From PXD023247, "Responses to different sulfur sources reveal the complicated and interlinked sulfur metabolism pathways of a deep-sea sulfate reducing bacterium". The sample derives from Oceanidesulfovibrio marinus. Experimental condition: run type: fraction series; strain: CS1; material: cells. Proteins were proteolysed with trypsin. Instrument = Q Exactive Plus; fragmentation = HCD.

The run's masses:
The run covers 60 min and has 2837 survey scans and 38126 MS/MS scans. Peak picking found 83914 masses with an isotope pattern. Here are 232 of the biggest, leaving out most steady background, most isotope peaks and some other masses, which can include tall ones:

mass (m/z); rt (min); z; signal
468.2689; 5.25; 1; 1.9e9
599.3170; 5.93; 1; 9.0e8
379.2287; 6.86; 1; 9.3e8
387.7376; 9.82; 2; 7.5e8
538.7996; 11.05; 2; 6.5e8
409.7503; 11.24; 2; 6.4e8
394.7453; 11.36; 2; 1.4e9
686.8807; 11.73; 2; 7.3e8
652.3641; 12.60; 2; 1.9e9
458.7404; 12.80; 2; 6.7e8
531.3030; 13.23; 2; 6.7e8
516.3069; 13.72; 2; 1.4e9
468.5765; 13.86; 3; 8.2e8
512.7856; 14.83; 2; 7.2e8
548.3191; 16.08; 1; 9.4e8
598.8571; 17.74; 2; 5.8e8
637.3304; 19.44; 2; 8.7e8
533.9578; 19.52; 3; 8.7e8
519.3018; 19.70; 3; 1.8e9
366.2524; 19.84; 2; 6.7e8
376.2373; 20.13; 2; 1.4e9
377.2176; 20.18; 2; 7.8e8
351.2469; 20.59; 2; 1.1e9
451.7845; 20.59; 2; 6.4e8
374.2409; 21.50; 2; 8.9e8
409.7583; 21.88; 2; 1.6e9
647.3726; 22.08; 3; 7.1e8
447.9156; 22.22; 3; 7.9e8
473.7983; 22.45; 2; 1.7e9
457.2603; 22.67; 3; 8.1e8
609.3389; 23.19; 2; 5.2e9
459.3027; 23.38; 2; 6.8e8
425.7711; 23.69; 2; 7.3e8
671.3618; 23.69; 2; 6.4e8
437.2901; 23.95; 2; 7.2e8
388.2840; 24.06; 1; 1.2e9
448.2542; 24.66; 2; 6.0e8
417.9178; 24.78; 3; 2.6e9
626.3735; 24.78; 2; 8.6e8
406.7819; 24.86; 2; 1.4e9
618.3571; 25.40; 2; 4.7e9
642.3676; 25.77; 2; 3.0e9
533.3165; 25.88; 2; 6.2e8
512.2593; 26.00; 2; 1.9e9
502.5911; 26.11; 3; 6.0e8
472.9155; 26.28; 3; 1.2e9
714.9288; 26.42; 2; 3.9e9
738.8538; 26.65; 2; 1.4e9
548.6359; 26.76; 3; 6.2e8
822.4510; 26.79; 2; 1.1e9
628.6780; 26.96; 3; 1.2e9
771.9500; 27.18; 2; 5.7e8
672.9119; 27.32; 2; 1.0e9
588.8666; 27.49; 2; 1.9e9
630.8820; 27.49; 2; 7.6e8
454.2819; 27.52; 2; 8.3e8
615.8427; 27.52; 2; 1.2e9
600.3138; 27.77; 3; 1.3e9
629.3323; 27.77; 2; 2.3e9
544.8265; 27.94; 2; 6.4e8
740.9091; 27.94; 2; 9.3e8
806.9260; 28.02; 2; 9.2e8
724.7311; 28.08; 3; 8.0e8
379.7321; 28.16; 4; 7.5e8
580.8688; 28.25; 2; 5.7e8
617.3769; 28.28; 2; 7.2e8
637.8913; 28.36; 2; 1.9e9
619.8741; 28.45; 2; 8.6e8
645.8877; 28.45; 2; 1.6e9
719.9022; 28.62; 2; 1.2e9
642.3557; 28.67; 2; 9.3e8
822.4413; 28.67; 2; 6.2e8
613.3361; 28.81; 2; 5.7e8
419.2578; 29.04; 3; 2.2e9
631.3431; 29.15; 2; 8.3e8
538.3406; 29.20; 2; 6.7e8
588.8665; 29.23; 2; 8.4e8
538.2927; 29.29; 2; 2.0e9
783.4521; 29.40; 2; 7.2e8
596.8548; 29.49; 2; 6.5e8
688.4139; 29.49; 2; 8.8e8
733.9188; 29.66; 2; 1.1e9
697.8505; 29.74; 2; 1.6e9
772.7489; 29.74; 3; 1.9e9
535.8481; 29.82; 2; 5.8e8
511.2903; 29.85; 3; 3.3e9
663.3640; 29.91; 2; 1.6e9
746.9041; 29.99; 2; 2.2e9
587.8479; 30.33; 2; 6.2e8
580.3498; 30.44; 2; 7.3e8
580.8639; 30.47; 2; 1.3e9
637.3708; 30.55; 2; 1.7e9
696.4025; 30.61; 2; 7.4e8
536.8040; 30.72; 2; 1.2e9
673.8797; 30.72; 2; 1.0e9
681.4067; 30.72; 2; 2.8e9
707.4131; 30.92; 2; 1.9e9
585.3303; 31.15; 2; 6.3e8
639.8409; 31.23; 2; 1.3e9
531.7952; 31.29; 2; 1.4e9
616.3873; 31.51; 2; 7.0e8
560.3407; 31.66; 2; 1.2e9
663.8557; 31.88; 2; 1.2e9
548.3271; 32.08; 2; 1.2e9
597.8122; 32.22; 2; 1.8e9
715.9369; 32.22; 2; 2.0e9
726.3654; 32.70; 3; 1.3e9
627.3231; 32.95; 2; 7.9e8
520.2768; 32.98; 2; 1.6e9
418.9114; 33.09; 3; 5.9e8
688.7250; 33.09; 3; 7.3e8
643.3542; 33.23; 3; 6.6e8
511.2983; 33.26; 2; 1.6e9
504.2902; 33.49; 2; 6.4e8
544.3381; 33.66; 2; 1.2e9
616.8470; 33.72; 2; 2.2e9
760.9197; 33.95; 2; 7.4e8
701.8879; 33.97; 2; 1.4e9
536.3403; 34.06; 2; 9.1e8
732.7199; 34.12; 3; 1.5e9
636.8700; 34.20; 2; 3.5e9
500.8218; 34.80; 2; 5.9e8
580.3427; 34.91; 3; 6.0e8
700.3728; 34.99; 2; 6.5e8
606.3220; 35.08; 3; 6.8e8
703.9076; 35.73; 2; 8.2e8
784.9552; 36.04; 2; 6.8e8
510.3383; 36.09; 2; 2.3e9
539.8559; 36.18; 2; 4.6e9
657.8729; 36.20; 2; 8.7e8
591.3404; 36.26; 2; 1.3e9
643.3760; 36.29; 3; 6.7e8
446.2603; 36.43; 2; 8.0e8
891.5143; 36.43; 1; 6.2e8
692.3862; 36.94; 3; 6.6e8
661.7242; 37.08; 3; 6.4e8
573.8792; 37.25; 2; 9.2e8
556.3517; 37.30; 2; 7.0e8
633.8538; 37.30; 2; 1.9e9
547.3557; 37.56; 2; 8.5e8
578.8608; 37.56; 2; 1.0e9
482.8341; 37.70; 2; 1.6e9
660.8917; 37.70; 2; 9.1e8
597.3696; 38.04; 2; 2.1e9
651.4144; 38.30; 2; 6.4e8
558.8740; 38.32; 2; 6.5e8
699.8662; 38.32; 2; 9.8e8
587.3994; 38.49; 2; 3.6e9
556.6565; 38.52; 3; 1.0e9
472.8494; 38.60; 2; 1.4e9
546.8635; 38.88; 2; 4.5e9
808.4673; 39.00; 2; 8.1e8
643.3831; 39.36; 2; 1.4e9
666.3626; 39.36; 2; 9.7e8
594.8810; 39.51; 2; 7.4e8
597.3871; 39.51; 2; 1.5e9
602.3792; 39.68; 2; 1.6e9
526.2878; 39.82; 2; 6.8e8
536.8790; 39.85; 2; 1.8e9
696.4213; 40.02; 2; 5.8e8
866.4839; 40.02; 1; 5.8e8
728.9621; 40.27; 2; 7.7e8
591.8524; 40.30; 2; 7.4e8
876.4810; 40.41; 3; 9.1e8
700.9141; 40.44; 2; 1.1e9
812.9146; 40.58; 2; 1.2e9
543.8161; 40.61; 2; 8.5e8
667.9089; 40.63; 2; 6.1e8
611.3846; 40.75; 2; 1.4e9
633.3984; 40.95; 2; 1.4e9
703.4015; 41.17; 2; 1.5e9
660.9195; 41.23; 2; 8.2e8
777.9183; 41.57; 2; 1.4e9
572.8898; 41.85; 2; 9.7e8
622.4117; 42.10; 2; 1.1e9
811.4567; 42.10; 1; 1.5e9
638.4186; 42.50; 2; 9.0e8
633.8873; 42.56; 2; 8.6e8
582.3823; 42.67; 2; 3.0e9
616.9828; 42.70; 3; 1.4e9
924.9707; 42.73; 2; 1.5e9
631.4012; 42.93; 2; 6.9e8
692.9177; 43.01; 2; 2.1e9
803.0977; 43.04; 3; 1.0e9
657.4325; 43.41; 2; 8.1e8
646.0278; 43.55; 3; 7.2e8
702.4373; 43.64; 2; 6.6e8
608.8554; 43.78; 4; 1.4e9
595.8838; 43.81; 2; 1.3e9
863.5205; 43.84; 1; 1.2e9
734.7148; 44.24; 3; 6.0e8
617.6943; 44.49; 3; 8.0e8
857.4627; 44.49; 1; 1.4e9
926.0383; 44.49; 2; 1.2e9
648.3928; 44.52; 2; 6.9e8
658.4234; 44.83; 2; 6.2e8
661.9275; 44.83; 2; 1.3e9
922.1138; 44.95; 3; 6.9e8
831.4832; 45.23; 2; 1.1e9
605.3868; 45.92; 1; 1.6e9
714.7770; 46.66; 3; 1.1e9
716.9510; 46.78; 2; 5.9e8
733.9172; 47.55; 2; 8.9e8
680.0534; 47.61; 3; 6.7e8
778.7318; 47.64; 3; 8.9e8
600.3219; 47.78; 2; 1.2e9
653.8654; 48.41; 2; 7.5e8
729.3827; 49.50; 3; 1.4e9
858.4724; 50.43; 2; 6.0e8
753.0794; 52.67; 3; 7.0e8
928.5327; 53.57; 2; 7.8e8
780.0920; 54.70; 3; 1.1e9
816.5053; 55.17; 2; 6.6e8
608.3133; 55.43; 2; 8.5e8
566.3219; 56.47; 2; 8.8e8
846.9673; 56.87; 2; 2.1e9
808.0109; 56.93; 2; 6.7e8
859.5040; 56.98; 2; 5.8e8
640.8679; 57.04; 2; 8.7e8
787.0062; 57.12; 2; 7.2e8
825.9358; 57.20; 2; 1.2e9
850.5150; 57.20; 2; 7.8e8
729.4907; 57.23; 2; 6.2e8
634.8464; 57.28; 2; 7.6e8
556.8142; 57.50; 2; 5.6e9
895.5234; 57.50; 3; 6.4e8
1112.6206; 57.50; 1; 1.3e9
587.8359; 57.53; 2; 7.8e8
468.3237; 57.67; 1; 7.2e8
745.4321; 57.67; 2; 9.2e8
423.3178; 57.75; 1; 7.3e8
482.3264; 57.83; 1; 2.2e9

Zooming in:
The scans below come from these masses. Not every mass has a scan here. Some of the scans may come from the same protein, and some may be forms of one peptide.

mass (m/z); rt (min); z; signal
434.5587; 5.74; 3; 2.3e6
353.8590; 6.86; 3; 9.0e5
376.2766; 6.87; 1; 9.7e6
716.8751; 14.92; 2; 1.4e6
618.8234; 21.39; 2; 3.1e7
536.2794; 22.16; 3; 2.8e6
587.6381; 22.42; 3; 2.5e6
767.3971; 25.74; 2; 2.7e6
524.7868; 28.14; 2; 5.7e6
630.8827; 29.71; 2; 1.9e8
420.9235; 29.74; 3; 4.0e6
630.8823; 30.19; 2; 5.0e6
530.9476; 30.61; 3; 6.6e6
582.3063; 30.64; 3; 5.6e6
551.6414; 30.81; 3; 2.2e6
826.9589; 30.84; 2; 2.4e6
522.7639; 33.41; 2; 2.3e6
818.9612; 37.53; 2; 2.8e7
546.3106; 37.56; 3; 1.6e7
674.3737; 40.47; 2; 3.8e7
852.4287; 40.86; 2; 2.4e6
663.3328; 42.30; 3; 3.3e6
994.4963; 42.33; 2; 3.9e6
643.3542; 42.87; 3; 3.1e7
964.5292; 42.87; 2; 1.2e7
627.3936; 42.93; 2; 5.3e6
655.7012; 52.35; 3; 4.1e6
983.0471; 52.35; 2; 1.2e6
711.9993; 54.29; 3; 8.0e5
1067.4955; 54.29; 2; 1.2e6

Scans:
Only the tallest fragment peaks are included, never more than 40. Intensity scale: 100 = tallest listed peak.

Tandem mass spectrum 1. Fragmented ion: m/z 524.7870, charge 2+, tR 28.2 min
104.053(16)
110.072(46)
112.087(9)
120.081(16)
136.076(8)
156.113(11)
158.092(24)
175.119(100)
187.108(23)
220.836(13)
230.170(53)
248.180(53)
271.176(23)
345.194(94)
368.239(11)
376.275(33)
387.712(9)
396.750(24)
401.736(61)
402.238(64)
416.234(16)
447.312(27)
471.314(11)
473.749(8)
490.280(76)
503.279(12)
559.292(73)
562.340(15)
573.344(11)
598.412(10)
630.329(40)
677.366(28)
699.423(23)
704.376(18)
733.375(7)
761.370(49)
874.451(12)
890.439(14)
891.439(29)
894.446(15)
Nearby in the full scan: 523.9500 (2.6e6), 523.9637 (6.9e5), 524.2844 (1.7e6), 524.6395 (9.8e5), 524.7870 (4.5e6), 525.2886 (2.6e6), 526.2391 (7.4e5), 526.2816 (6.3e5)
Annotation:
175.119,y1+
490.280,y4+
704.376,y6+
345.194,b1+
559.292,b3+
630.329,b4+
761.370,b5+
874.451,b6+
158.092,y1-NH3+
271.176,y2-NH3+
733.375,a5+
104.053,imm. M
112.087,imm. R-NH3
230.170,tag ion
Peptide matches:
* (+229.16)-DVDAMLR [0.98]
Source protein: DUF4340 domain-containing protein (E8L03_16265, A0ABX6NL71)

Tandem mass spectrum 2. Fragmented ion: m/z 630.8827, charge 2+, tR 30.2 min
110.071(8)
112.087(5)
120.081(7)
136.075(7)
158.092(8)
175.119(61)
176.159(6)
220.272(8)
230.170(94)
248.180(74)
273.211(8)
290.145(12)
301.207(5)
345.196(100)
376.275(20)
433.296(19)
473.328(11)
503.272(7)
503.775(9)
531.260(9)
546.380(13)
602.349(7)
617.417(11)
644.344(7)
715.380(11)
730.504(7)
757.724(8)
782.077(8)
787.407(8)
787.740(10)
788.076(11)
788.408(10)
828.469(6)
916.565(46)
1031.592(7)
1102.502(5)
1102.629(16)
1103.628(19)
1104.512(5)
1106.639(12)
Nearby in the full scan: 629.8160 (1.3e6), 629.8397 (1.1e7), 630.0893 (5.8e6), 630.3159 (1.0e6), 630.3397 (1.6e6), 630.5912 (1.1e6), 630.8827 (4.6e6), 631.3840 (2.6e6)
Annotation:
376.275,y1+
433.296,y2+
546.380,y3+
617.417,y4+
730.504,y5+
916.565,y7+
345.196,b1+
531.260,b3+
644.344,b4+
715.380,b5+
828.469,b6+
230.170,tag ion
Peptide matches:
* (+229.16)-DGELALGK(+229.16) [0.99]
Source protein: DNA-directed RNA polymerase subunit beta (rpoB, A0ABX6NLD5)

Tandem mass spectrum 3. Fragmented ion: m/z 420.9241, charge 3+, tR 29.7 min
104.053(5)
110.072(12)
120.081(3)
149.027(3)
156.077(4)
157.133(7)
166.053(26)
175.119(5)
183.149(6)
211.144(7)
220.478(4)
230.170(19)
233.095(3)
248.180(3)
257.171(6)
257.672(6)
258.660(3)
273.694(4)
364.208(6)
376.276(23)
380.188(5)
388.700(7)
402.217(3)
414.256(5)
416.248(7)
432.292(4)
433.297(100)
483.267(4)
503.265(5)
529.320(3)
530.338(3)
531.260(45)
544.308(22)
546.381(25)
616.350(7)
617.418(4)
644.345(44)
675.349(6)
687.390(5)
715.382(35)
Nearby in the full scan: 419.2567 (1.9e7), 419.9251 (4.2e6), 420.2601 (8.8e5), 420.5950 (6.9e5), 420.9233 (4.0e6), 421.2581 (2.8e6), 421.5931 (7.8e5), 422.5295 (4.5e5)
Same neutral mass as scan 2, in a different charge state and at about the same time. Recurring here: scan 2's b3+, b4+, b5+, y1+, y2+, y3+ and y4+.
Annotation:
376.276,y1+
433.297,y2+
546.381,y3+
273.694,y3++
617.418,y4+
402.217,b2+
531.260,b3+
644.345,b4+
715.382,b5+
503.265,a3+
616.350,a4+
687.390,a5+
230.170,tag ion
Peptide matches:
* (+229.16)-DGELALGK(+229.16) [0.99]
Source protein: DNA-directed RNA polymerase subunit beta (rpoB, A0ABX6NLD5)

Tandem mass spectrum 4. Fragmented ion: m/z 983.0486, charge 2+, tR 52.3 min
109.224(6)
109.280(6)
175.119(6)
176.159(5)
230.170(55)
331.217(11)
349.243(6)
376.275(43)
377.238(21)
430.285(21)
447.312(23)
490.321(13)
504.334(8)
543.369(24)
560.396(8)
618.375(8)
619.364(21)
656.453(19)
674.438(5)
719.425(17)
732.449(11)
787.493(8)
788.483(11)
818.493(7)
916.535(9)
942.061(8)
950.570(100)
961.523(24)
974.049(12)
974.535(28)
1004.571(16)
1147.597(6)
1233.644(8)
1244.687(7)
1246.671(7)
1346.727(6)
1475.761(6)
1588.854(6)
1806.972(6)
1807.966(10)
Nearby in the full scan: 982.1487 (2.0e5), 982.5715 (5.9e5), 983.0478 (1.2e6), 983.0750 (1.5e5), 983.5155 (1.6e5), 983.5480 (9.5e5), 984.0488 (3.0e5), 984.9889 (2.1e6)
Annotation:
376.275,y1+
504.334,y2+
618.375,y3+
719.425,y4+
818.493,y5+
1004.571,y6+
1233.644,y8+
1346.727,y9+
1475.761,y10+
1588.854,y11+
377.238,b1+
490.321,b2+
619.364,b3+
732.449,b4+
961.523,b6+
1147.597,b7+
1246.671,b8+
349.243,a1+
974.049,p-H2O++
974.535,p-NH3++
230.170,tag ion
Peptide matches:
* (+229.16)-FIELNDWVTNQK(+229.16) [0.99]
Source protein: Hydroxylamine oxidase (E8L03_02115, A0ABX6NC93)
Probable second peptide in the scan: (+229.16)-TVILMEM(+15.99)INNIAK(+229.16)/2 at m/z 982.57, with b2+ 430.285, y2+ 447.312, b3+ 543.369, y3+ 560.396, b4+ 656.453, y4+ 674.438, b5+ 787.493, y5+ 788.483, b6+ 916.535

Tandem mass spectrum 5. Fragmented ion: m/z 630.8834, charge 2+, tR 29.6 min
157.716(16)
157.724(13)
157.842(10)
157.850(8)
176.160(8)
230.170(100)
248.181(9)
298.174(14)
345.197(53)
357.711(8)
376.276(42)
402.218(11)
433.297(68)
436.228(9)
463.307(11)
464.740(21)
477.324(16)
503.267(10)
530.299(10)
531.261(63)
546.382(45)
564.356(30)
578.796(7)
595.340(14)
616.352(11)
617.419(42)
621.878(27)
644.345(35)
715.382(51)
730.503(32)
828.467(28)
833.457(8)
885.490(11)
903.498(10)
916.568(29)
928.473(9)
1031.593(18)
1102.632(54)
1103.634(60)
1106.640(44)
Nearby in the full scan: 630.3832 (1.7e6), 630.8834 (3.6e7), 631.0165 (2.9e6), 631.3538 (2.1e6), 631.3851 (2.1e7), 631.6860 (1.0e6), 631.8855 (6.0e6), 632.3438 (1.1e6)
The same precursor as scan 2. Shared peaks include that scan's b5+, b6+, y1+, y2+, y3+, y4+, y5+ and y7+.
Annotation:
376.276,y1+
433.297,y2+
546.382,y3+
617.419,y4+
730.503,y5+
916.568,y7+
345.197,b1+
402.218,b2+
531.261,b3+
644.345,b4+
715.382,b5+
828.467,b6+
885.490,b7+
503.267,a3+
616.352,a4+
621.878,p-H2O++
230.170,tag ion
Peptide matches:
* (+229.16)-DGELALGK(+229.16) [0.99]
Source protein: DNA-directed RNA polymerase subunit beta (rpoB, A0ABX6NLD5)

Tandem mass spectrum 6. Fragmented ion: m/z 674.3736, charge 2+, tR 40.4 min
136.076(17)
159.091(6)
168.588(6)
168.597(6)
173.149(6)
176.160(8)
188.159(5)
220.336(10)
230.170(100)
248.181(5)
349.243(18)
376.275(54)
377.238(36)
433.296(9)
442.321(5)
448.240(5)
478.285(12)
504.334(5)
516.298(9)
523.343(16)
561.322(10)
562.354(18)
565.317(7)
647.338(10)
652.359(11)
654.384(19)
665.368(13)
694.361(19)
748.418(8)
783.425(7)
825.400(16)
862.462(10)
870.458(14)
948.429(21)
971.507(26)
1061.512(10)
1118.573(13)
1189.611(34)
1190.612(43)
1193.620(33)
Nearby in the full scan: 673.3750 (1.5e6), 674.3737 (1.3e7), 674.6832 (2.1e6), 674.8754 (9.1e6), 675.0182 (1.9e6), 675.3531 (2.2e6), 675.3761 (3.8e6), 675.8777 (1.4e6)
Annotation:
376.275,y1+
523.343,y2+
654.384,y3+
783.425,y4+
870.458,y5+
971.507,y6+
377.238,b1+
478.285,b2+
565.317,b3+
694.361,b4+
825.400,b5+
349.243,a1+
665.368,p-H2O++
230.170,tag ion
Peptide matches:
* (+229.16)-FTSEMFK(+229.16) [0.99]
Source protein: Flagellar motor switch protein FliG (fliG, A0A6P1ZDN9)

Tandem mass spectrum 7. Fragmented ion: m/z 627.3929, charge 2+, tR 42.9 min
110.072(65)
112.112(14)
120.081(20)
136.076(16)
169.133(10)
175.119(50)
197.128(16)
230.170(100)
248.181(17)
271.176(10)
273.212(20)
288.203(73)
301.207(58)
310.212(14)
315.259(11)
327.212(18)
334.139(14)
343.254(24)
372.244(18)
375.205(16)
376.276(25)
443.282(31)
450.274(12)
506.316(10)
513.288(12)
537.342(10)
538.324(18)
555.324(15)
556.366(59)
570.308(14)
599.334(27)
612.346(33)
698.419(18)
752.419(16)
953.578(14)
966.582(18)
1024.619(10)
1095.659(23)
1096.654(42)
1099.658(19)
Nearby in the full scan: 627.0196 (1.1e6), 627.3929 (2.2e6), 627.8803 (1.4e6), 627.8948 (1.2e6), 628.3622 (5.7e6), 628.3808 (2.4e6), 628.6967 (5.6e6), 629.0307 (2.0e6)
Annotation:
175.119,y1+
288.203,y2+
698.419,y6+
953.578,y9+
301.207,b1+
372.244,b2+
443.282,b3+
556.366,b4+
966.582,b8+
271.176,y2-NH3+
273.212,a1+
230.170,tag ion
Peptide matches:
* (+229.16)-AAALPLAELR [0.99]
Source protein: Uncharacterized protein (E8L03_20550, A0ABX6NKL2)

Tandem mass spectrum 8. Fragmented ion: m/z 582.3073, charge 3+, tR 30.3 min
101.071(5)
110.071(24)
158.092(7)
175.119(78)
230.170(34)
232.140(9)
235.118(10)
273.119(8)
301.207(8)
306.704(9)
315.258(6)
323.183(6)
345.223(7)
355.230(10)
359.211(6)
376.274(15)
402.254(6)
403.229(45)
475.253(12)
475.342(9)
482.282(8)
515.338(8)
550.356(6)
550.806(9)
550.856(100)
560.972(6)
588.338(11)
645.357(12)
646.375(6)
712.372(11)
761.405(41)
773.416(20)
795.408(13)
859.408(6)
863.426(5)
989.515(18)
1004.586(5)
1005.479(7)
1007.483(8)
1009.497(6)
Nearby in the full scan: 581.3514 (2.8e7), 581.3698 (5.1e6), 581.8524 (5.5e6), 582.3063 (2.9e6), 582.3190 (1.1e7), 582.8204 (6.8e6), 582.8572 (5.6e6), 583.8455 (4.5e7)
Annotation:
175.119,y1+
232.140,y2+
345.223,y3+
482.282,y4+
712.372,y6+
859.408,y7+
475.253,b2+
588.338,b3+
645.357,b4+
773.416,b5+
158.092,y1-NH3+
795.408,y7-CH4SO+
560.972,p-CH4SO+++
101.071,imm. Q
110.071,imm. H
230.170,tag ion
Peptide matches:
* (+229.16)-MNIGQIM(+15.99)ETHLGR [0.99]
Source protein: DNA-directed RNA polymerase subunit beta (rpoB, A0ABX6NLD5)
Probable second peptide in the scan: (+229.16)-ATIMDIDR/2 at m/z 582.32, with b2+ 402.254, y3+ 403.229, b3+ 515.338, b4+ 646.375, b5+ 761.405, y7+ 863.426, b7+ 989.515

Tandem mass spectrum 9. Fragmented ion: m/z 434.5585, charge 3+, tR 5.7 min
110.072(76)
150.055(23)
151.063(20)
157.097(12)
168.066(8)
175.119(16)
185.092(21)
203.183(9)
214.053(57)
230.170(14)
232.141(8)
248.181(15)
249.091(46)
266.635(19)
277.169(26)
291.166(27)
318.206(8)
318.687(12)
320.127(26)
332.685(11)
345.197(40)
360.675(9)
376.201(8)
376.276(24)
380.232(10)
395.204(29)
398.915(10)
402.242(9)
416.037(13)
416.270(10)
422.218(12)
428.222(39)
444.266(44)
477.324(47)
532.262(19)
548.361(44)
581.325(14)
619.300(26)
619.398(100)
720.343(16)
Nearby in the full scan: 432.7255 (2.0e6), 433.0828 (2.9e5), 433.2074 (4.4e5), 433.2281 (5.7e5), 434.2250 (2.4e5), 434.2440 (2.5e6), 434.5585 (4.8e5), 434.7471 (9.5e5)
Annotation:
175.119,y1+
232.141,y2+
395.204,y3+
532.262,y4+
266.635,y4++
619.300,y5+
720.343,y6+
360.675,y6++
345.197,b1+
444.266,b2+
581.325,b3+
291.166,b3++
332.685,b4-H2O++
376.201,b5-H2O++
416.270,a2+
428.222,p-H2O+++
110.072,imm. H
230.170,tag ion
Peptide matches:
* (+229.16)-DVHTSHYGR isolated at M+1 [0.99]
Source protein: DNA-directed RNA polymerase subunit beta (rpoB, A0ABX6NLD5)

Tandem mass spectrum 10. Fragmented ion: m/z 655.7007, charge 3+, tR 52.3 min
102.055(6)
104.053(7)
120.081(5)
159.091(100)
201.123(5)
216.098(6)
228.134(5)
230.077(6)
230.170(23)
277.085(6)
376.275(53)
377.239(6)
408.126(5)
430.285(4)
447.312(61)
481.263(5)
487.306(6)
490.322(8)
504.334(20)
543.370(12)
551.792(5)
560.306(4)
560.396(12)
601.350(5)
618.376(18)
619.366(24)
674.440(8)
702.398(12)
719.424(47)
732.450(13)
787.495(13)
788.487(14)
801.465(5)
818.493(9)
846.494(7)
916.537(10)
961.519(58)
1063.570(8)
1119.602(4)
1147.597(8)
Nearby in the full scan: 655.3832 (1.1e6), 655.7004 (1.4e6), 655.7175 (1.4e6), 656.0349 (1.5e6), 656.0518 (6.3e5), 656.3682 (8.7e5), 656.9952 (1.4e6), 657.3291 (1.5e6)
Same neutral mass as scan 4, at another charge and at about the same time. Recurring here: that scan's b4+, b6+, b7+, y1+, y2+, y3+, y4+ and y5+.
Annotation:
376.275,y1+
504.334,y2+
618.376,y3+
719.424,y4+
818.493,y5+
1119.602,y7+
560.306,y7++
377.239,b1+
490.322,b2+
619.366,b3+
732.450,b4+
846.494,b5+
961.519,b6+
1147.597,b7+
487.306,y2-NH3+
702.398,y4-NH3+
801.465,y5-NH3+
551.792,y7-NH3++
601.350,b3-H2O+
201.123,internal-VT
216.098,internal-TN
228.134,internal-LN
230.077,internal-ND
102.055,imm. E
120.081,imm. F
159.091,imm. W
230.170,tag ion
Peptide matches:
* (+229.16)-FIELNDWVTNQK(+229.16) [0.99]
Source protein: Hydroxylamine oxidase (E8L03_02115, A0ABX6NC93)
Probable second peptide in the scan: (+229.16)-TVILMEM(+15.99)INNIAK(+229.16)/3 at m/z 655.38, with b2+ 430.285, y2+ 447.312, b3+ 543.370, y3+ 560.396, y4+ 674.440, b5+ 787.495, y5+ 788.487, b6+ 916.537, b7+ 1063.570

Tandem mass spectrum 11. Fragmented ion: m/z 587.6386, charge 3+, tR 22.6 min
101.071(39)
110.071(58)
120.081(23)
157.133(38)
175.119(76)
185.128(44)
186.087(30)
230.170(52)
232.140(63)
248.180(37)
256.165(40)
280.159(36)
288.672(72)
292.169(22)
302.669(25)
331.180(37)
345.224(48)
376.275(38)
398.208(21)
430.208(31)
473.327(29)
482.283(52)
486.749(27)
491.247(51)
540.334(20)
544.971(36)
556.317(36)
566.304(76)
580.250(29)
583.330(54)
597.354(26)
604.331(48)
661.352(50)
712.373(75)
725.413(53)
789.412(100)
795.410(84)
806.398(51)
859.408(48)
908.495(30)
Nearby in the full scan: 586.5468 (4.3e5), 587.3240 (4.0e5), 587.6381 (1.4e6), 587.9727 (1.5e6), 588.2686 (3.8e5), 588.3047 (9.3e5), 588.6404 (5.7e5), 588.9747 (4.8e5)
Against scan 8, this peptide measures about 15.99 Da heavier. The peaks in common include scan 8's y1+, y2+, y3+, y4+, y6+ and y7+. Moved by the same mass: that scan's b2+ to 491.247, b3+ to 604.331, b4+ to 661.352, b5+ to 789.412.
Annotation:
175.119,y1+
232.140,y2+
345.224,y3+
482.283,y4+
583.330,y5+
292.169,y5++
712.373,y6+
859.408,y7+
430.208,y7++
486.749,y8++
491.247,b2+
604.331,b3+
661.352,b4+
789.412,b5+
566.304,y5-NH3+
795.410,y7-CH4SO+
398.208,y7-CH4SO++
908.495,y8-CH4SO+
540.334,b3-CH4SO+
597.354,b4-CH4SO+
725.413,b5-CH4SO+
186.087,internal-GQ
101.071,imm. Q
110.071,imm. H
230.170,tag ion
Peptide matches:
* (+229.16)-M(+15.99)NIGQIM(+15.99)ETHLGR [0.99]
Source protein: DNA-directed RNA polymerase subunit beta (rpoB, A0ABX6NLD5)

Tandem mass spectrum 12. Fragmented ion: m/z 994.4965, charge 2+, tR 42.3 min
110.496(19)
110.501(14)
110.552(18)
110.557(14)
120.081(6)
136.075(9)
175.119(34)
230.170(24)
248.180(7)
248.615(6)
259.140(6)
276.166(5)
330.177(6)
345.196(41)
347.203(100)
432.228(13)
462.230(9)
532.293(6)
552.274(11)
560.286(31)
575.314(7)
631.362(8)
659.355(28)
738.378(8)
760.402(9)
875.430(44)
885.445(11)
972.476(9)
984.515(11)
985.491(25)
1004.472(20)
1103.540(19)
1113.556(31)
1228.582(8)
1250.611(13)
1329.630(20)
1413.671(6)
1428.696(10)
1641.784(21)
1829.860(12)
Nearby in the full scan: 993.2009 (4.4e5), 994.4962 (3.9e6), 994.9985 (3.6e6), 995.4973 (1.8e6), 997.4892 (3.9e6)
Annotation:
175.119,y1+
276.166,y2+
347.203,y3+
462.230,y4+
575.314,y5+
738.378,y6+
885.445,y7+
984.515,y8+
1113.556,y9+
1228.582,y10+
1329.630,y11+
1428.696,y12+
345.196,b1+
432.228,b2+
560.286,b3+
659.355,b4+
760.402,b5+
875.430,b6+
1004.472,b7+
1103.540,b8+
1250.611,b9+
1413.671,b10+
1641.784,b12+
259.140,y2-NH3+
330.177,y3-NH3+
532.293,a3+
631.362,a4+
985.491,p-H2O++
120.081,imm. F
136.075,imm. Y
230.170,tag ion
Peptide matches:
* (+229.16)-DSQVTDEVFYLDATR [0.99]
Source protein: DNA-directed RNA polymerase subunit beta (rpoB, A0ABX6NLD5)

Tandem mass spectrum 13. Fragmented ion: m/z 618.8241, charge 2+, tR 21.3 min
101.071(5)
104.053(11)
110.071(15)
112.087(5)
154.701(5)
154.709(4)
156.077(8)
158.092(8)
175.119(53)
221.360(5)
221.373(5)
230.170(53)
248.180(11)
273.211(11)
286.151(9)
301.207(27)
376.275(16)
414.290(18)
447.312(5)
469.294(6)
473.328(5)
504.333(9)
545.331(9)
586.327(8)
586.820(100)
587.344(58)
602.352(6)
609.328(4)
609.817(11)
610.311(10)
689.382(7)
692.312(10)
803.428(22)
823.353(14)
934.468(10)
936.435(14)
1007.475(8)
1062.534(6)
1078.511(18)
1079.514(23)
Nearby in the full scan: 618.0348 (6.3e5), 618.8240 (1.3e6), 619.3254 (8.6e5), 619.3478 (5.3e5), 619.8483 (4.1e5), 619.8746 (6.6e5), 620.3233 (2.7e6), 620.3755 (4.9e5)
Annotation:
175.119,y1+
692.312,y6+
823.353,y7+
936.435,y8+
301.207,b1+
414.290,b2+
545.331,b3+
602.352,b4+
689.382,b5+
803.428,b6+
934.468,b7+
1062.534,b8+
158.092,y1-NH3+
286.151,y2-NH3+
273.211,a1+
609.817,p-H2O++
610.311,p-NH3++
101.071,imm. Q
104.053,imm. M
112.087,imm. R-NH3
230.170,tag ion
Peptide matches:
* (+229.16)-ALMGSNMQR [0.99]
Source protein: DNA-directed RNA polymerase subunit beta (rpoB, A0ABX6NLD5)

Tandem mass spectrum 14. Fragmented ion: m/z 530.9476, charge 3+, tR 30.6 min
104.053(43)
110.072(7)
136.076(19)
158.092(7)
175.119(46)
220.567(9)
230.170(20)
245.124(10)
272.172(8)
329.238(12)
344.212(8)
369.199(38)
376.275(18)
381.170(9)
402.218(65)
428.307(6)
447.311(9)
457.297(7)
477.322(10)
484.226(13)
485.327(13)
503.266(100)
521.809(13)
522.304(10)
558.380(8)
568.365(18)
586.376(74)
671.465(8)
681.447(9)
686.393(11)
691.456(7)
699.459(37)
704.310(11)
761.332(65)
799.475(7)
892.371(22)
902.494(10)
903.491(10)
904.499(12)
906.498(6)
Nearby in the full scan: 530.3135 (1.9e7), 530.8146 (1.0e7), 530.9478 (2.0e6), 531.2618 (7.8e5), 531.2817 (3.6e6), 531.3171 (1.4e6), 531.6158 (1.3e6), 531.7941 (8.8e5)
Annotation:
175.119,y1+
369.199,y3+
484.226,y4+
704.310,y6+
761.332,y7+
381.170,y7++
892.371,y8+
329.238,b1+
428.307,b2+
485.327,b3+
586.376,b4+
699.459,b5+
158.092,y1-NH3+
568.365,b4-H2O+
681.447,b5-H2O+
558.380,a4+
671.465,a5+
104.053,imm. M
110.072,imm. H
136.076,imm. Y
230.170,tag ion
Peptide matches:
* (+229.16)-VVGTIMGGYDGHR [0.99]
Source protein: GNAT family acetyltransferase (DQK91_11865, A0A6M4X4V8)

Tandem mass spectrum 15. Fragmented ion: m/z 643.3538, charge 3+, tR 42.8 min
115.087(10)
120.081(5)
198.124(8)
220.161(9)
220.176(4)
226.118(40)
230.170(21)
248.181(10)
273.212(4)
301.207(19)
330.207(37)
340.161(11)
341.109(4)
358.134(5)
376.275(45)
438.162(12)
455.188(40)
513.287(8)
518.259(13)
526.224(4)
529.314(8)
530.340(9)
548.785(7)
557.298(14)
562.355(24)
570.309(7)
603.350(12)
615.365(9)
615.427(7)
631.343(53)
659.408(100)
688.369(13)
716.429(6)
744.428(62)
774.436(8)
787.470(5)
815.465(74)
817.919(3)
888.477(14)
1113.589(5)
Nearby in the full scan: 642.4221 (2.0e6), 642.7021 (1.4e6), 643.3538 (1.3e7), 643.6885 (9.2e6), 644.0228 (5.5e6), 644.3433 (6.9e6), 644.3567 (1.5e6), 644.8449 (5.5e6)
Annotation:
376.275,y1+
562.355,y2+
659.408,y3+
330.207,y3++
774.436,y4+
888.477,y5+
1113.589,y7+
557.298,y7++
301.207,b1+
518.259,b3+
631.343,b4+
744.428,b5+
815.465,b6+
548.785,y7-NH3++
273.212,a1+
603.350,a4+
716.429,a5+
787.470,a6+
198.124,internal-PQ-CO
226.118,internal-PQ
340.161,internal-PQN
358.134,internal-QND
455.188,internal-PQND
230.170,tag ion
Peptide matches:
* (+229.16)-AC(+57.02)GLLAPQNDPWK(+229.16) [0.99]
Source protein: GNAT family acetyltransferase (DQK91_11865, A0A6M4X4V8)

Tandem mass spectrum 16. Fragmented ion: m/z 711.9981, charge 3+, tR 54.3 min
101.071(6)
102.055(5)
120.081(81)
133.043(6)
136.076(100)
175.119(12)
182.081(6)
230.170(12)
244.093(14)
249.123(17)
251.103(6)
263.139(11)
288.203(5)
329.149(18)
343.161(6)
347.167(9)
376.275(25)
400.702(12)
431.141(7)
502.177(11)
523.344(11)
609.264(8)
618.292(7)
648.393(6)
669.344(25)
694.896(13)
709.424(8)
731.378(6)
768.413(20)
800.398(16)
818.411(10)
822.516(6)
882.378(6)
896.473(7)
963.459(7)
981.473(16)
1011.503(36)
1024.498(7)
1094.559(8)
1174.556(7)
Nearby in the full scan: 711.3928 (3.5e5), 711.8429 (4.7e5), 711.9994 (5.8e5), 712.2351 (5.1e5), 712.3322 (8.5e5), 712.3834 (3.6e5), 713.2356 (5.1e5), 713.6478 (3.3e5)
Annotation:
175.119,y1+
347.167,y3+
609.264,y5+
882.378,y7+
648.393,b4+
1024.498,b7+
102.055,imm. E
120.081,imm. F
133.043,imm. C(cam)
230.170,tag ion
Peptide matches:
* (+229.16)-LTGFC(+57.02)SEVEC(+57.02)IFDGDR [0.90]
Source protein: DNA primase (dnaG, A0A6P1ZJV9)

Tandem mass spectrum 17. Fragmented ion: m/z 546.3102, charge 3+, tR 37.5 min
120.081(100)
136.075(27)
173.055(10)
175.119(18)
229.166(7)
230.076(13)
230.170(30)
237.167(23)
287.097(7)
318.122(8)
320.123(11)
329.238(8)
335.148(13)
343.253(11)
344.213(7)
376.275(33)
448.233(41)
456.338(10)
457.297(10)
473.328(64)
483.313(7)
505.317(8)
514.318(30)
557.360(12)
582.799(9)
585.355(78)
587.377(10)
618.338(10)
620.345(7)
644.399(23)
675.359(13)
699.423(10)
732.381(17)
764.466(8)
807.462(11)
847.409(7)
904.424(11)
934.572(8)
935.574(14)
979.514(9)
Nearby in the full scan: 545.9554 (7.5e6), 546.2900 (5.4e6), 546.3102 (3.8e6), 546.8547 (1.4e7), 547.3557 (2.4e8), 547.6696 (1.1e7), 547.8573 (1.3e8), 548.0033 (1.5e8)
Annotation:
376.275,y1+
473.328,y2+
237.167,y2++
343.253,b1+
456.338,b2+
587.377,b3+
644.399,b4+
807.462,b5+
979.514,b7+
287.097,internal-GDN
136.075,imm. Y
230.170,tag ion
Peptide matches:
* (+229.16)-IIMGYGDNAPK(+229.16) [0.99]
Source protein: DNA-directed RNA polymerase subunit beta (rpoB, A0ABX6NLD5)
Probable second peptide in the scan: (+229.16)-NLGAFGDGGAVLC(+57.02)R/3 at m/z 545.96, with y1+ 175.119, y2+ 335.148, y3+ 448.233, b2+ 457.297, b3+ 514.318, b4+ 585.355, y5+ 618.338, y6+ 675.359, y7+ 732.381, y8+ 847.409, y9+ 904.424

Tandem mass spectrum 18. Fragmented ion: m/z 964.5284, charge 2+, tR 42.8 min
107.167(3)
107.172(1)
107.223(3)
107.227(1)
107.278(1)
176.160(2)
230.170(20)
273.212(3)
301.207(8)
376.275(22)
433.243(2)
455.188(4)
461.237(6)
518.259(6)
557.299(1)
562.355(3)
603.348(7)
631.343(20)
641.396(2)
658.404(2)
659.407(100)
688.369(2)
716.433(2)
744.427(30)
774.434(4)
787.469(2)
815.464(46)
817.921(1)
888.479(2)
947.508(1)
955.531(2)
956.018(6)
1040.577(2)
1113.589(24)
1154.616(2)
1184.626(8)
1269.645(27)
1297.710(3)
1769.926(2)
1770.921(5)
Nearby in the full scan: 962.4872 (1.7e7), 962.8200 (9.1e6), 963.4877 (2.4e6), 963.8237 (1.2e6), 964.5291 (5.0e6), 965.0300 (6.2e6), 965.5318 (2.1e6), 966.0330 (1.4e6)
Same neutral mass as scan 15, in a different charge state and at about the same time. Shared peaks include that scan's b6+, y1+, y2+, y3+, y4+, y5+, y7+ and y7++.
Annotation:
376.275,y1+
562.355,y2+
659.407,y3+
774.434,y4+
888.479,y5+
1113.589,y7+
557.299,y7++
1184.626,y8+
1297.710,y9+
301.207,b1+
461.237,b2+
518.259,b3+
631.343,b4+
744.427,b5+
815.464,b6+
1040.577,b8+
1154.616,b9+
1269.645,b10+
641.396,y3-H2O+
273.212,a1+
433.243,a2+
603.348,a4+
716.433,a5+
787.469,a6+
956.018,p-NH3++
455.188,internal-PQND
230.170,tag ion
Peptide matches:
* (+229.16)-AC(+57.02)GLLAPQNDPWK(+229.16) [0.99]
Source protein: GNAT family acetyltransferase (DQK91_11865, A0A6M4X4V8)

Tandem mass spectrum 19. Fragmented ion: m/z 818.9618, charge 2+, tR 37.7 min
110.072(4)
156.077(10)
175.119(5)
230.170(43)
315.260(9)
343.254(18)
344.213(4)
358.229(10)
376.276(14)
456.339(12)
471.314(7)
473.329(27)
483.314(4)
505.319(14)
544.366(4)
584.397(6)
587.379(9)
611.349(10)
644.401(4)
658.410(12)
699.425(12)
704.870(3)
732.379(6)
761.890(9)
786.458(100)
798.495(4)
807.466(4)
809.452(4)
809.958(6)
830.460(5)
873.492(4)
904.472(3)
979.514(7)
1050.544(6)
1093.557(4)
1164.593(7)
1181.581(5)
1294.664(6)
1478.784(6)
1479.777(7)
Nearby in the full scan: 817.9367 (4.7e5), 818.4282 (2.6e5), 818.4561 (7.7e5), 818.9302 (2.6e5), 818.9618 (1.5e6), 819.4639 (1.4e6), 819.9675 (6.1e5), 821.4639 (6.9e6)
Same neutral mass as scan 17, at another charge and at about the same time. The peaks in common include scan 17's b1+, b2+, b3+, b4+, b5+, b7+, y1+ and y2+.
Annotation:
376.276,y1+
473.329,y2+
544.366,y3+
658.410,y4+
830.460,y6+
1050.544,y8+
1181.581,y9+
1294.664,y10+
343.254,b1+
456.339,b2+
587.379,b3+
644.401,b4+
807.466,b5+
979.514,b7+
1093.557,b8+
1164.593,b9+
315.260,a1+
809.958,p-H2O++
230.170,tag ion
Peptide matches:
* (+229.16)-IIMGYGDNAPK(+229.16) [0.99]
Source protein: DNA-directed RNA polymerase subunit beta (rpoB, A0ABX6NLD5)

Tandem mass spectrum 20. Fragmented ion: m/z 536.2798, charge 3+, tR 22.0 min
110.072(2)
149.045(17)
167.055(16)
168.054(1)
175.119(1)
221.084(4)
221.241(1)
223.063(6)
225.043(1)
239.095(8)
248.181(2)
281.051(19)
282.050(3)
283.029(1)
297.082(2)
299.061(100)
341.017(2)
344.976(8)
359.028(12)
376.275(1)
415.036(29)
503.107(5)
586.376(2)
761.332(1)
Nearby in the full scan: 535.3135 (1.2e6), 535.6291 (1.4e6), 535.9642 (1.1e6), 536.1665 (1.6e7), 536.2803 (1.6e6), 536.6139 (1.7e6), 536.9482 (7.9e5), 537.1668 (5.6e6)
Relative to scan 14, this peptide measures about 16.00 Da heavier. Recurring here: scan 14's b4+, y1+ and y7+.
Annotation:
175.119,y1+
761.332,y7+
586.376,b4+
110.072,imm. H
Peptide matches:
* (+229.16)-VVGTIM(+15.99)GGYDGHR [0.90]
Source protein: GNAT family acetyltransferase (DQK91_11865, A0A6M4X4V8)

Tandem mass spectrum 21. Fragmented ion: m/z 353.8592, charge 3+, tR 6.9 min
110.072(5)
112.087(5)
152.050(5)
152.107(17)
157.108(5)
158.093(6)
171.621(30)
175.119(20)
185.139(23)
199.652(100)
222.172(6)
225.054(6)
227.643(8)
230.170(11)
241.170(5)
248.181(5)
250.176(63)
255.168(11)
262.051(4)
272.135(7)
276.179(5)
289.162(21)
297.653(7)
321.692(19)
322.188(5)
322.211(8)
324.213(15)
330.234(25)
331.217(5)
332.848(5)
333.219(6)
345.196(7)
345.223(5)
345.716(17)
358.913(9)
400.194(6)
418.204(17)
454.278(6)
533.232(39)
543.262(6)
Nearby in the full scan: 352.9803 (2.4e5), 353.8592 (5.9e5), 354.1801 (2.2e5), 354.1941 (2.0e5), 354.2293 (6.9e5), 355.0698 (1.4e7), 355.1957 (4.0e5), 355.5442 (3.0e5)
Annotation: no assignments
Peptide matches: unassigned

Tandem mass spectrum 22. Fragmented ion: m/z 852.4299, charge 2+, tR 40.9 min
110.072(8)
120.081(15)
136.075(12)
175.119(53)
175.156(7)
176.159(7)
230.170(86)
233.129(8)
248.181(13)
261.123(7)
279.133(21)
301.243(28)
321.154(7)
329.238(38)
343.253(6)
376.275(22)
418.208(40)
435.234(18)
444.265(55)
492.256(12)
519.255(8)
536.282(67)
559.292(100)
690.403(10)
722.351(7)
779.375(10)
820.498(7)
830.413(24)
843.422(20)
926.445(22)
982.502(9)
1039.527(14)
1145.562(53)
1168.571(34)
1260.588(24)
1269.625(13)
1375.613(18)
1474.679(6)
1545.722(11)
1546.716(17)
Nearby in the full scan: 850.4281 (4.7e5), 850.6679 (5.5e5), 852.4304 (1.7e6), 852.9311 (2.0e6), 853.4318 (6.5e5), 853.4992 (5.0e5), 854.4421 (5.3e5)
Annotation:
175.119,y1+
435.234,y3+
536.282,y4+
982.502,y8+
1145.562,y9+
1260.588,y10+
1375.613,y11+
329.238,b1+
444.265,b2+
559.292,b3+
722.351,b4+
779.375,b5+
926.445,b6+
1039.527,b7+
1168.571,b8+
1269.625,b9+
321.154,y2-NH3+
418.208,y3-NH3+
519.255,y4-NH3+
301.243,a1+
843.422,p-H2O++
233.129,internal-PY-CO
261.123,internal-PY
120.081,imm. F
136.075,imm. Y
230.170,tag ion
Peptide matches:
* (+229.16)-VN(+0.98)DYGFIETPYR [0.99]
Source protein: DNA-directed RNA polymerase subunit beta (rpoB, A0ABX6NLD5)

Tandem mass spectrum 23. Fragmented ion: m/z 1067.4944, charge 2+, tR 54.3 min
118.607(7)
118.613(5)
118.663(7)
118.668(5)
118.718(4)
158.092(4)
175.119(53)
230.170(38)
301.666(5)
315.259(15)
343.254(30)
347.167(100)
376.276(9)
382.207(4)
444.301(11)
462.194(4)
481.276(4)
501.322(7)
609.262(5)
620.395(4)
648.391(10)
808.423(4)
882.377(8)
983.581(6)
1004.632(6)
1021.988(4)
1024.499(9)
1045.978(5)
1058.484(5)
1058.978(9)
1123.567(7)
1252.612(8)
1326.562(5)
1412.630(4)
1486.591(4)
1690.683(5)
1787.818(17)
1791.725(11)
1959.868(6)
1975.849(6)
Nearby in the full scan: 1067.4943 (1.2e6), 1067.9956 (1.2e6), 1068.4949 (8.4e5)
The same neutral mass as scan 16, at another charge and at about the same time. Shared peaks include scan 16's b4+, b7+, y1+, y3+, y5+ and y7+.
Annotation:
175.119,y1+
347.167,y3+
462.194,y4+
609.262,y5+
882.377,y7+
1326.562,y11+
1486.591,y12+
1690.683,y14+
1791.725,y15+
343.254,b1+
444.301,b2+
501.322,b3+
648.391,b4+
808.423,b5+
1024.499,b7+
1123.567,b8+
1252.612,b9+
1412.630,b10+
1787.818,b13+
1959.868,b15+
158.092,y1-NH3+
315.259,a1+
620.395,a4+
1058.484,p-H2O++
1058.978,p-NH3++
230.170,tag ion
Peptide matches:
* (+229.16)-LTGFC(+57.02)SEVEC(+57.02)IFDGDR [0.99]
Source protein: DNA primase (dnaG, A0A6P1ZJV9)

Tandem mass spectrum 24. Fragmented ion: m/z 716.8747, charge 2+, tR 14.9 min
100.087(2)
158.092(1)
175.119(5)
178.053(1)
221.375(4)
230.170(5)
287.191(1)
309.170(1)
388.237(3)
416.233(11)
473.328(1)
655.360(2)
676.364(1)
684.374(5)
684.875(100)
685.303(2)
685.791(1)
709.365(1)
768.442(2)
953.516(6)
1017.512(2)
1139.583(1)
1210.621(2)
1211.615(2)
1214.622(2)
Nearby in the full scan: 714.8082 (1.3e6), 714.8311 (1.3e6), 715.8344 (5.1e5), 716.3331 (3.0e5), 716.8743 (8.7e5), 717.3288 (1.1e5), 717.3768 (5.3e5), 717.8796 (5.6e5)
Annotation:
175.119,y1+
1017.512,y10+
287.191,b1+
416.233,b2+
655.360,b5+
768.442,b6+
158.092,y1-NH3+
953.516,y10-CH4SO+
388.237,a2+
684.875,p-CH4SO++
230.170,tag ion
Peptide matches:
* (+229.16)-GEPAAISGQAM(+15.99)R [0.85]
Source protein: DNA primase (dnaG, A0A6P1ZJV9)

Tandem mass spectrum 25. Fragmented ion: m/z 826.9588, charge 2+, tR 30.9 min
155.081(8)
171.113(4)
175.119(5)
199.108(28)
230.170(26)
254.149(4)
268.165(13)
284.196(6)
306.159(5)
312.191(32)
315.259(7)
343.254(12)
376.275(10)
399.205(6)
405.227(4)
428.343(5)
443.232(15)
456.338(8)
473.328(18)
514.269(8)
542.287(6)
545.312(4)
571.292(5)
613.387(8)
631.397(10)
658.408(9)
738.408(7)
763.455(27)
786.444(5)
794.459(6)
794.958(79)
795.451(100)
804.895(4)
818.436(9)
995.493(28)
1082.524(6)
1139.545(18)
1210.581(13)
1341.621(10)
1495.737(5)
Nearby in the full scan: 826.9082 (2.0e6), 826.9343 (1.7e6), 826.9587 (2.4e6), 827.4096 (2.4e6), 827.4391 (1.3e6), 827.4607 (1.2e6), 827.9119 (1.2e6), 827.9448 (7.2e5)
Against scan 19, this peptide measures about 15.99 Da heavier. Recurring here: that scan's b1+, b2+, y1+, y2+ and y4+.
Annotation:
376.275,y1+
473.328,y2+
658.408,y4+
343.254,b1+
456.338,b2+
315.259,a1+
428.343,a2+
794.958,p-CH4SO++
818.436,p-NH3++
230.170,tag ion
Peptide matches:
* (+229.16)-IIM(+15.99)GYGDNAPK(+229.16) [0.99]
Source protein: DNA-directed RNA polymerase subunit beta (rpoB, A0ABX6NLD5)

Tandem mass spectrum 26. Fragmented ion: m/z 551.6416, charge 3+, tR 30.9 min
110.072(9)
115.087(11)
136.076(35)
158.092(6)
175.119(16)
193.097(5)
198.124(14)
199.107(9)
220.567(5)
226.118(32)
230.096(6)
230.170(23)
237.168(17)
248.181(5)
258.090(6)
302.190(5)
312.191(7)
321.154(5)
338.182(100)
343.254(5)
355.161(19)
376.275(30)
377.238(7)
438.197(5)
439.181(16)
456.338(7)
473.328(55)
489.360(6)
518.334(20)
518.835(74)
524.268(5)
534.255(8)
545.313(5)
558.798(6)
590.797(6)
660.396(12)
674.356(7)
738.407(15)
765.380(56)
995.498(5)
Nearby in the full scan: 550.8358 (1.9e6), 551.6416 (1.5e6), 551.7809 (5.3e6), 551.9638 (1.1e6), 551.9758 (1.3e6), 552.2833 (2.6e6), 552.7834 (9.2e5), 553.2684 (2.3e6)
The same neutral mass as scan 25, at another charge and at about the same time. Recurring here: that scan's b1+, b2+, y1+ and y2+.
Annotation:
376.275,y1+
473.328,y2+
237.168,y2++
343.254,b1+
456.338,b2+
660.396,b4+
995.498,b7+
136.076,imm. Y
230.170,tag ion
Peptide matches:
* (+229.16)-IIM(+15.99)GYGDNAPK(+229.16) [0.99]
Source protein: DNA-directed RNA polymerase subunit beta (rpoB, A0ABX6NLD5)

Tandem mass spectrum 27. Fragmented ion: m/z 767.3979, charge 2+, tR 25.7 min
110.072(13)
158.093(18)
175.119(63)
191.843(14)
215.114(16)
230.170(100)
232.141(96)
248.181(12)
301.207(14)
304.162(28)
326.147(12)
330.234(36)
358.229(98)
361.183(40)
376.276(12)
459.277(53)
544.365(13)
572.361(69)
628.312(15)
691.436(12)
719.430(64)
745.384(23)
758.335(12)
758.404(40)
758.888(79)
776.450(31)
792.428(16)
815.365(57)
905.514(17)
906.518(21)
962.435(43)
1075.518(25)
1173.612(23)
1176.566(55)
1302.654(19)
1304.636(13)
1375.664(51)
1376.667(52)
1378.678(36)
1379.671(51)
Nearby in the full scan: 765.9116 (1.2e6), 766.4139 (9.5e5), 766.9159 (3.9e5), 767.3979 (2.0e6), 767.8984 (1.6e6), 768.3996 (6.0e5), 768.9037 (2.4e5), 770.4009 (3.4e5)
Annotation:
175.119,y1+
232.141,y2+
361.183,y3+
815.365,y8+
962.435,y9+
1075.518,y10+
1176.566,y11+
358.229,b1+
459.277,b2+
572.361,b3+
719.430,b4+
776.450,b5+
1173.612,b9+
1302.654,b10+
158.093,y1-NH3+
215.114,y2-NH3+
330.234,a1+
544.365,a3+
691.436,a4+
758.888,p-NH3++
326.147,internal-GPNG
230.170,tag ion
Peptide matches:
* (+229.16)-QTLFGPNGEEGR [0.99]
Source protein: DNA primase (dnaG, A0A6P1ZJV9)

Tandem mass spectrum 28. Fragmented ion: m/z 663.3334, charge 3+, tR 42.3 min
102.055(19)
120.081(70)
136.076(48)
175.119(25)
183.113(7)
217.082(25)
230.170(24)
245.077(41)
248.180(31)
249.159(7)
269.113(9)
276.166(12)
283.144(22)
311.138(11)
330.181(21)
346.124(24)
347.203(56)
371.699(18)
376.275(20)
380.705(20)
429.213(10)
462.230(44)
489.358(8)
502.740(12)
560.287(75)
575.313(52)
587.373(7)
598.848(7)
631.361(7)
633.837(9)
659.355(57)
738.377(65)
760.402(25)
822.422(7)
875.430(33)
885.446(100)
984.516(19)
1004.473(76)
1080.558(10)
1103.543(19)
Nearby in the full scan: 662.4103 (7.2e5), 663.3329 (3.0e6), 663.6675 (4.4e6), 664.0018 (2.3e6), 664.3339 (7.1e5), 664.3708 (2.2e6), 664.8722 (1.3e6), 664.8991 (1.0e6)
The same neutral mass as scan 12, at another charge and at about the same time. Recurring here: scan 12's y1+, y2+, y3+, y4+, y5+, y6+, y7+ and y8+.
Annotation:
175.119,y1+
276.166,y2+
347.203,y3+
462.230,y4+
575.313,y5+
738.377,y6+
885.446,y7+
984.516,y8+
560.287,b3+
659.355,b4+
760.402,b5+
875.430,b6+
1004.473,b7+
1103.543,b8+
330.181,y3-NH3+
631.361,a4+
217.082,internal-TD
245.077,internal-DE
283.144,internal-FY-CO
311.138,internal-FY
346.124,internal-TDE
102.055,imm. E
120.081,imm. F
136.076,imm. Y
230.170,tag ion
Peptide matches:
* (+229.16)-DSQVTDEVFYLDATR [0.99]
Source protein: DNA-directed RNA polymerase subunit beta (rpoB, A0ABX6NLD5)

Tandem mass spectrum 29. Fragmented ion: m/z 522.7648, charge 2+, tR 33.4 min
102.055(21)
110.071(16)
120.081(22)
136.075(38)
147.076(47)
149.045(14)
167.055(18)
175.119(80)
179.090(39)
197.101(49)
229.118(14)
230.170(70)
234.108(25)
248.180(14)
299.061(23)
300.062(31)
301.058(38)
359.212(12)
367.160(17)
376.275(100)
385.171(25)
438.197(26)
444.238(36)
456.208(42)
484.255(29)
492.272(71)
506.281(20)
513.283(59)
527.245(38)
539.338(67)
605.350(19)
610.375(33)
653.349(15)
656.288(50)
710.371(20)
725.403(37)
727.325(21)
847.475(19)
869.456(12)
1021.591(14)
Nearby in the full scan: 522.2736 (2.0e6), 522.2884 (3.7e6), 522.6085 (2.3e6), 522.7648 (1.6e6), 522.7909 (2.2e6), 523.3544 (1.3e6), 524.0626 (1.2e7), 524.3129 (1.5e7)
Annotation:
147.076,y1+
234.108,y2+
359.212,b1+
506.281,b2+
653.349,b3+
710.371,b4+
102.055,imm. E
120.081,imm. F
230.170,tag ion
Peptide matches:
* (+229.16)-EFFGTSQ [0.75]
Source protein: DNA-directed RNA polymerase subunit beta (rpoB, A0ABX6NLD5), if the peptide is right

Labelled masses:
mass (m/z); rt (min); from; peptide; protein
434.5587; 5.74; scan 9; (+229.16)-DVHTSHYGR isolated at M+1; rpoB
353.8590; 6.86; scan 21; unassigned; -
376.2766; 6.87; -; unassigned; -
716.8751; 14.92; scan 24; (+229.16)-GEPAAISGQAM(+15.99)R; dnaG
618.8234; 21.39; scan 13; (+229.16)-ALMGSNMQR; rpoB
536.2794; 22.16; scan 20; (+229.16)-VVGTIM(+15.99)GGYDGHR; GNAT family acetyltransferase (A0A6M4X4V8)
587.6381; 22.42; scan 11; (+229.16)-M(+15.99)NIGQIM(+15.99)ETHLGR; rpoB
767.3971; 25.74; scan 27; (+229.16)-QTLFGPNGEEGR; dnaG
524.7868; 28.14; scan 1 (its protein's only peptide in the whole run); (+229.16)-DVDAMLR; DUF4340 domain-containing protein (A0ABX6NL71) (rests on one peptide)
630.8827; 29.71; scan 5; (+229.16)-DGELALGK(+229.16); rpoB
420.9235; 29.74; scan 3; (+229.16)-DGELALGK(+229.16); rpoB
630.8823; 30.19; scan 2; (+229.16)-DGELALGK(+229.16); rpoB
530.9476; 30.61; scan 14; (+229.16)-VVGTIMGGYDGHR; GNAT family acetyltransferase (A0A6M4X4V8)
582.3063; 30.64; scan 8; (+229.16)-MNIGQIM(+15.99)ETHLGR; rpoB
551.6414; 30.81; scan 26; (+229.16)-IIM(+15.99)GYGDNAPK(+229.16); rpoB
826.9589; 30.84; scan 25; (+229.16)-IIM(+15.99)GYGDNAPK(+229.16); rpoB
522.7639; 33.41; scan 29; (+229.16)-EFFGTSQ (uncertain); rpoB, if the peptide is right
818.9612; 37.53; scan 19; (+229.16)-IIMGYGDNAPK(+229.16); rpoB
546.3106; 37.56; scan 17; (+229.16)-IIMGYGDNAPK(+229.16); rpoB
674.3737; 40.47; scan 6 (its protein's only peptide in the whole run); (+229.16)-FTSEMFK(+229.16); fliG (rests on one peptide)
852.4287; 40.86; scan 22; (+229.16)-VN(+0.98)DYGFIETPYR; rpoB
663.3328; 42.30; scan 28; (+229.16)-DSQVTDEVFYLDATR; rpoB
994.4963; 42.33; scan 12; (+229.16)-DSQVTDEVFYLDATR; rpoB
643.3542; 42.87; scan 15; (+229.16)-AC(+57.02)GLLAPQNDPWK(+229.16); GNAT family acetyltransferase (A0A6M4X4V8)
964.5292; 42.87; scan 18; (+229.16)-AC(+57.02)GLLAPQNDPWK(+229.16); GNAT family acetyltransferase (A0A6M4X4V8)
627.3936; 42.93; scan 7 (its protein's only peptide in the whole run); (+229.16)-AAALPLAELR; Uncharacterized protein (A0ABX6NKL2) (rests on one peptide)
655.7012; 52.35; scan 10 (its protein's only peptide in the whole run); (+229.16)-FIELNDWVTNQK(+229.16); Hydroxylamine oxidase (A0ABX6NC93) (rests on one peptide)
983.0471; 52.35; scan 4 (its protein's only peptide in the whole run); (+229.16)-FIELNDWVTNQK(+229.16); Hydroxylamine oxidase (A0ABX6NC93) (rests on one peptide)
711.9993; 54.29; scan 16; (+229.16)-LTGFC(+57.02)SEVEC(+57.02)IFDGDR; dnaG
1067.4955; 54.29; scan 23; (+229.16)-LTGFC(+57.02)SEVEC(+57.02)IFDGDR; dnaG

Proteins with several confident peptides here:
- Scans 2, 3, 5, 8, 9, 11, 12, 13, 17, 19, 22, 25, 26 and 28: 7 peptides of DNA-directed RNA polymerase subunit beta (rpoB, A0ABX6NLD5). These scans cover residues 548-556, 580-591, 595-609, 678-686, 731-741, 791-798 and 1126-1138 of its 1367 residues. Scan 29 may belong here too.
- Scans 14, 15, 18 and 20: 2 peptides of GNAT family acetyltransferase (DQK91_11865, A0A6M4X4V8). These scans cover residues 28-40 and 66-78 of its 149 residues.
- Scans 16, 23, 24 and 27: 3 peptides of DNA primase (dnaG, A0A6P1ZJV9). These scans cover residues 127-138, 297-312 and 438-449 of its 579 residues.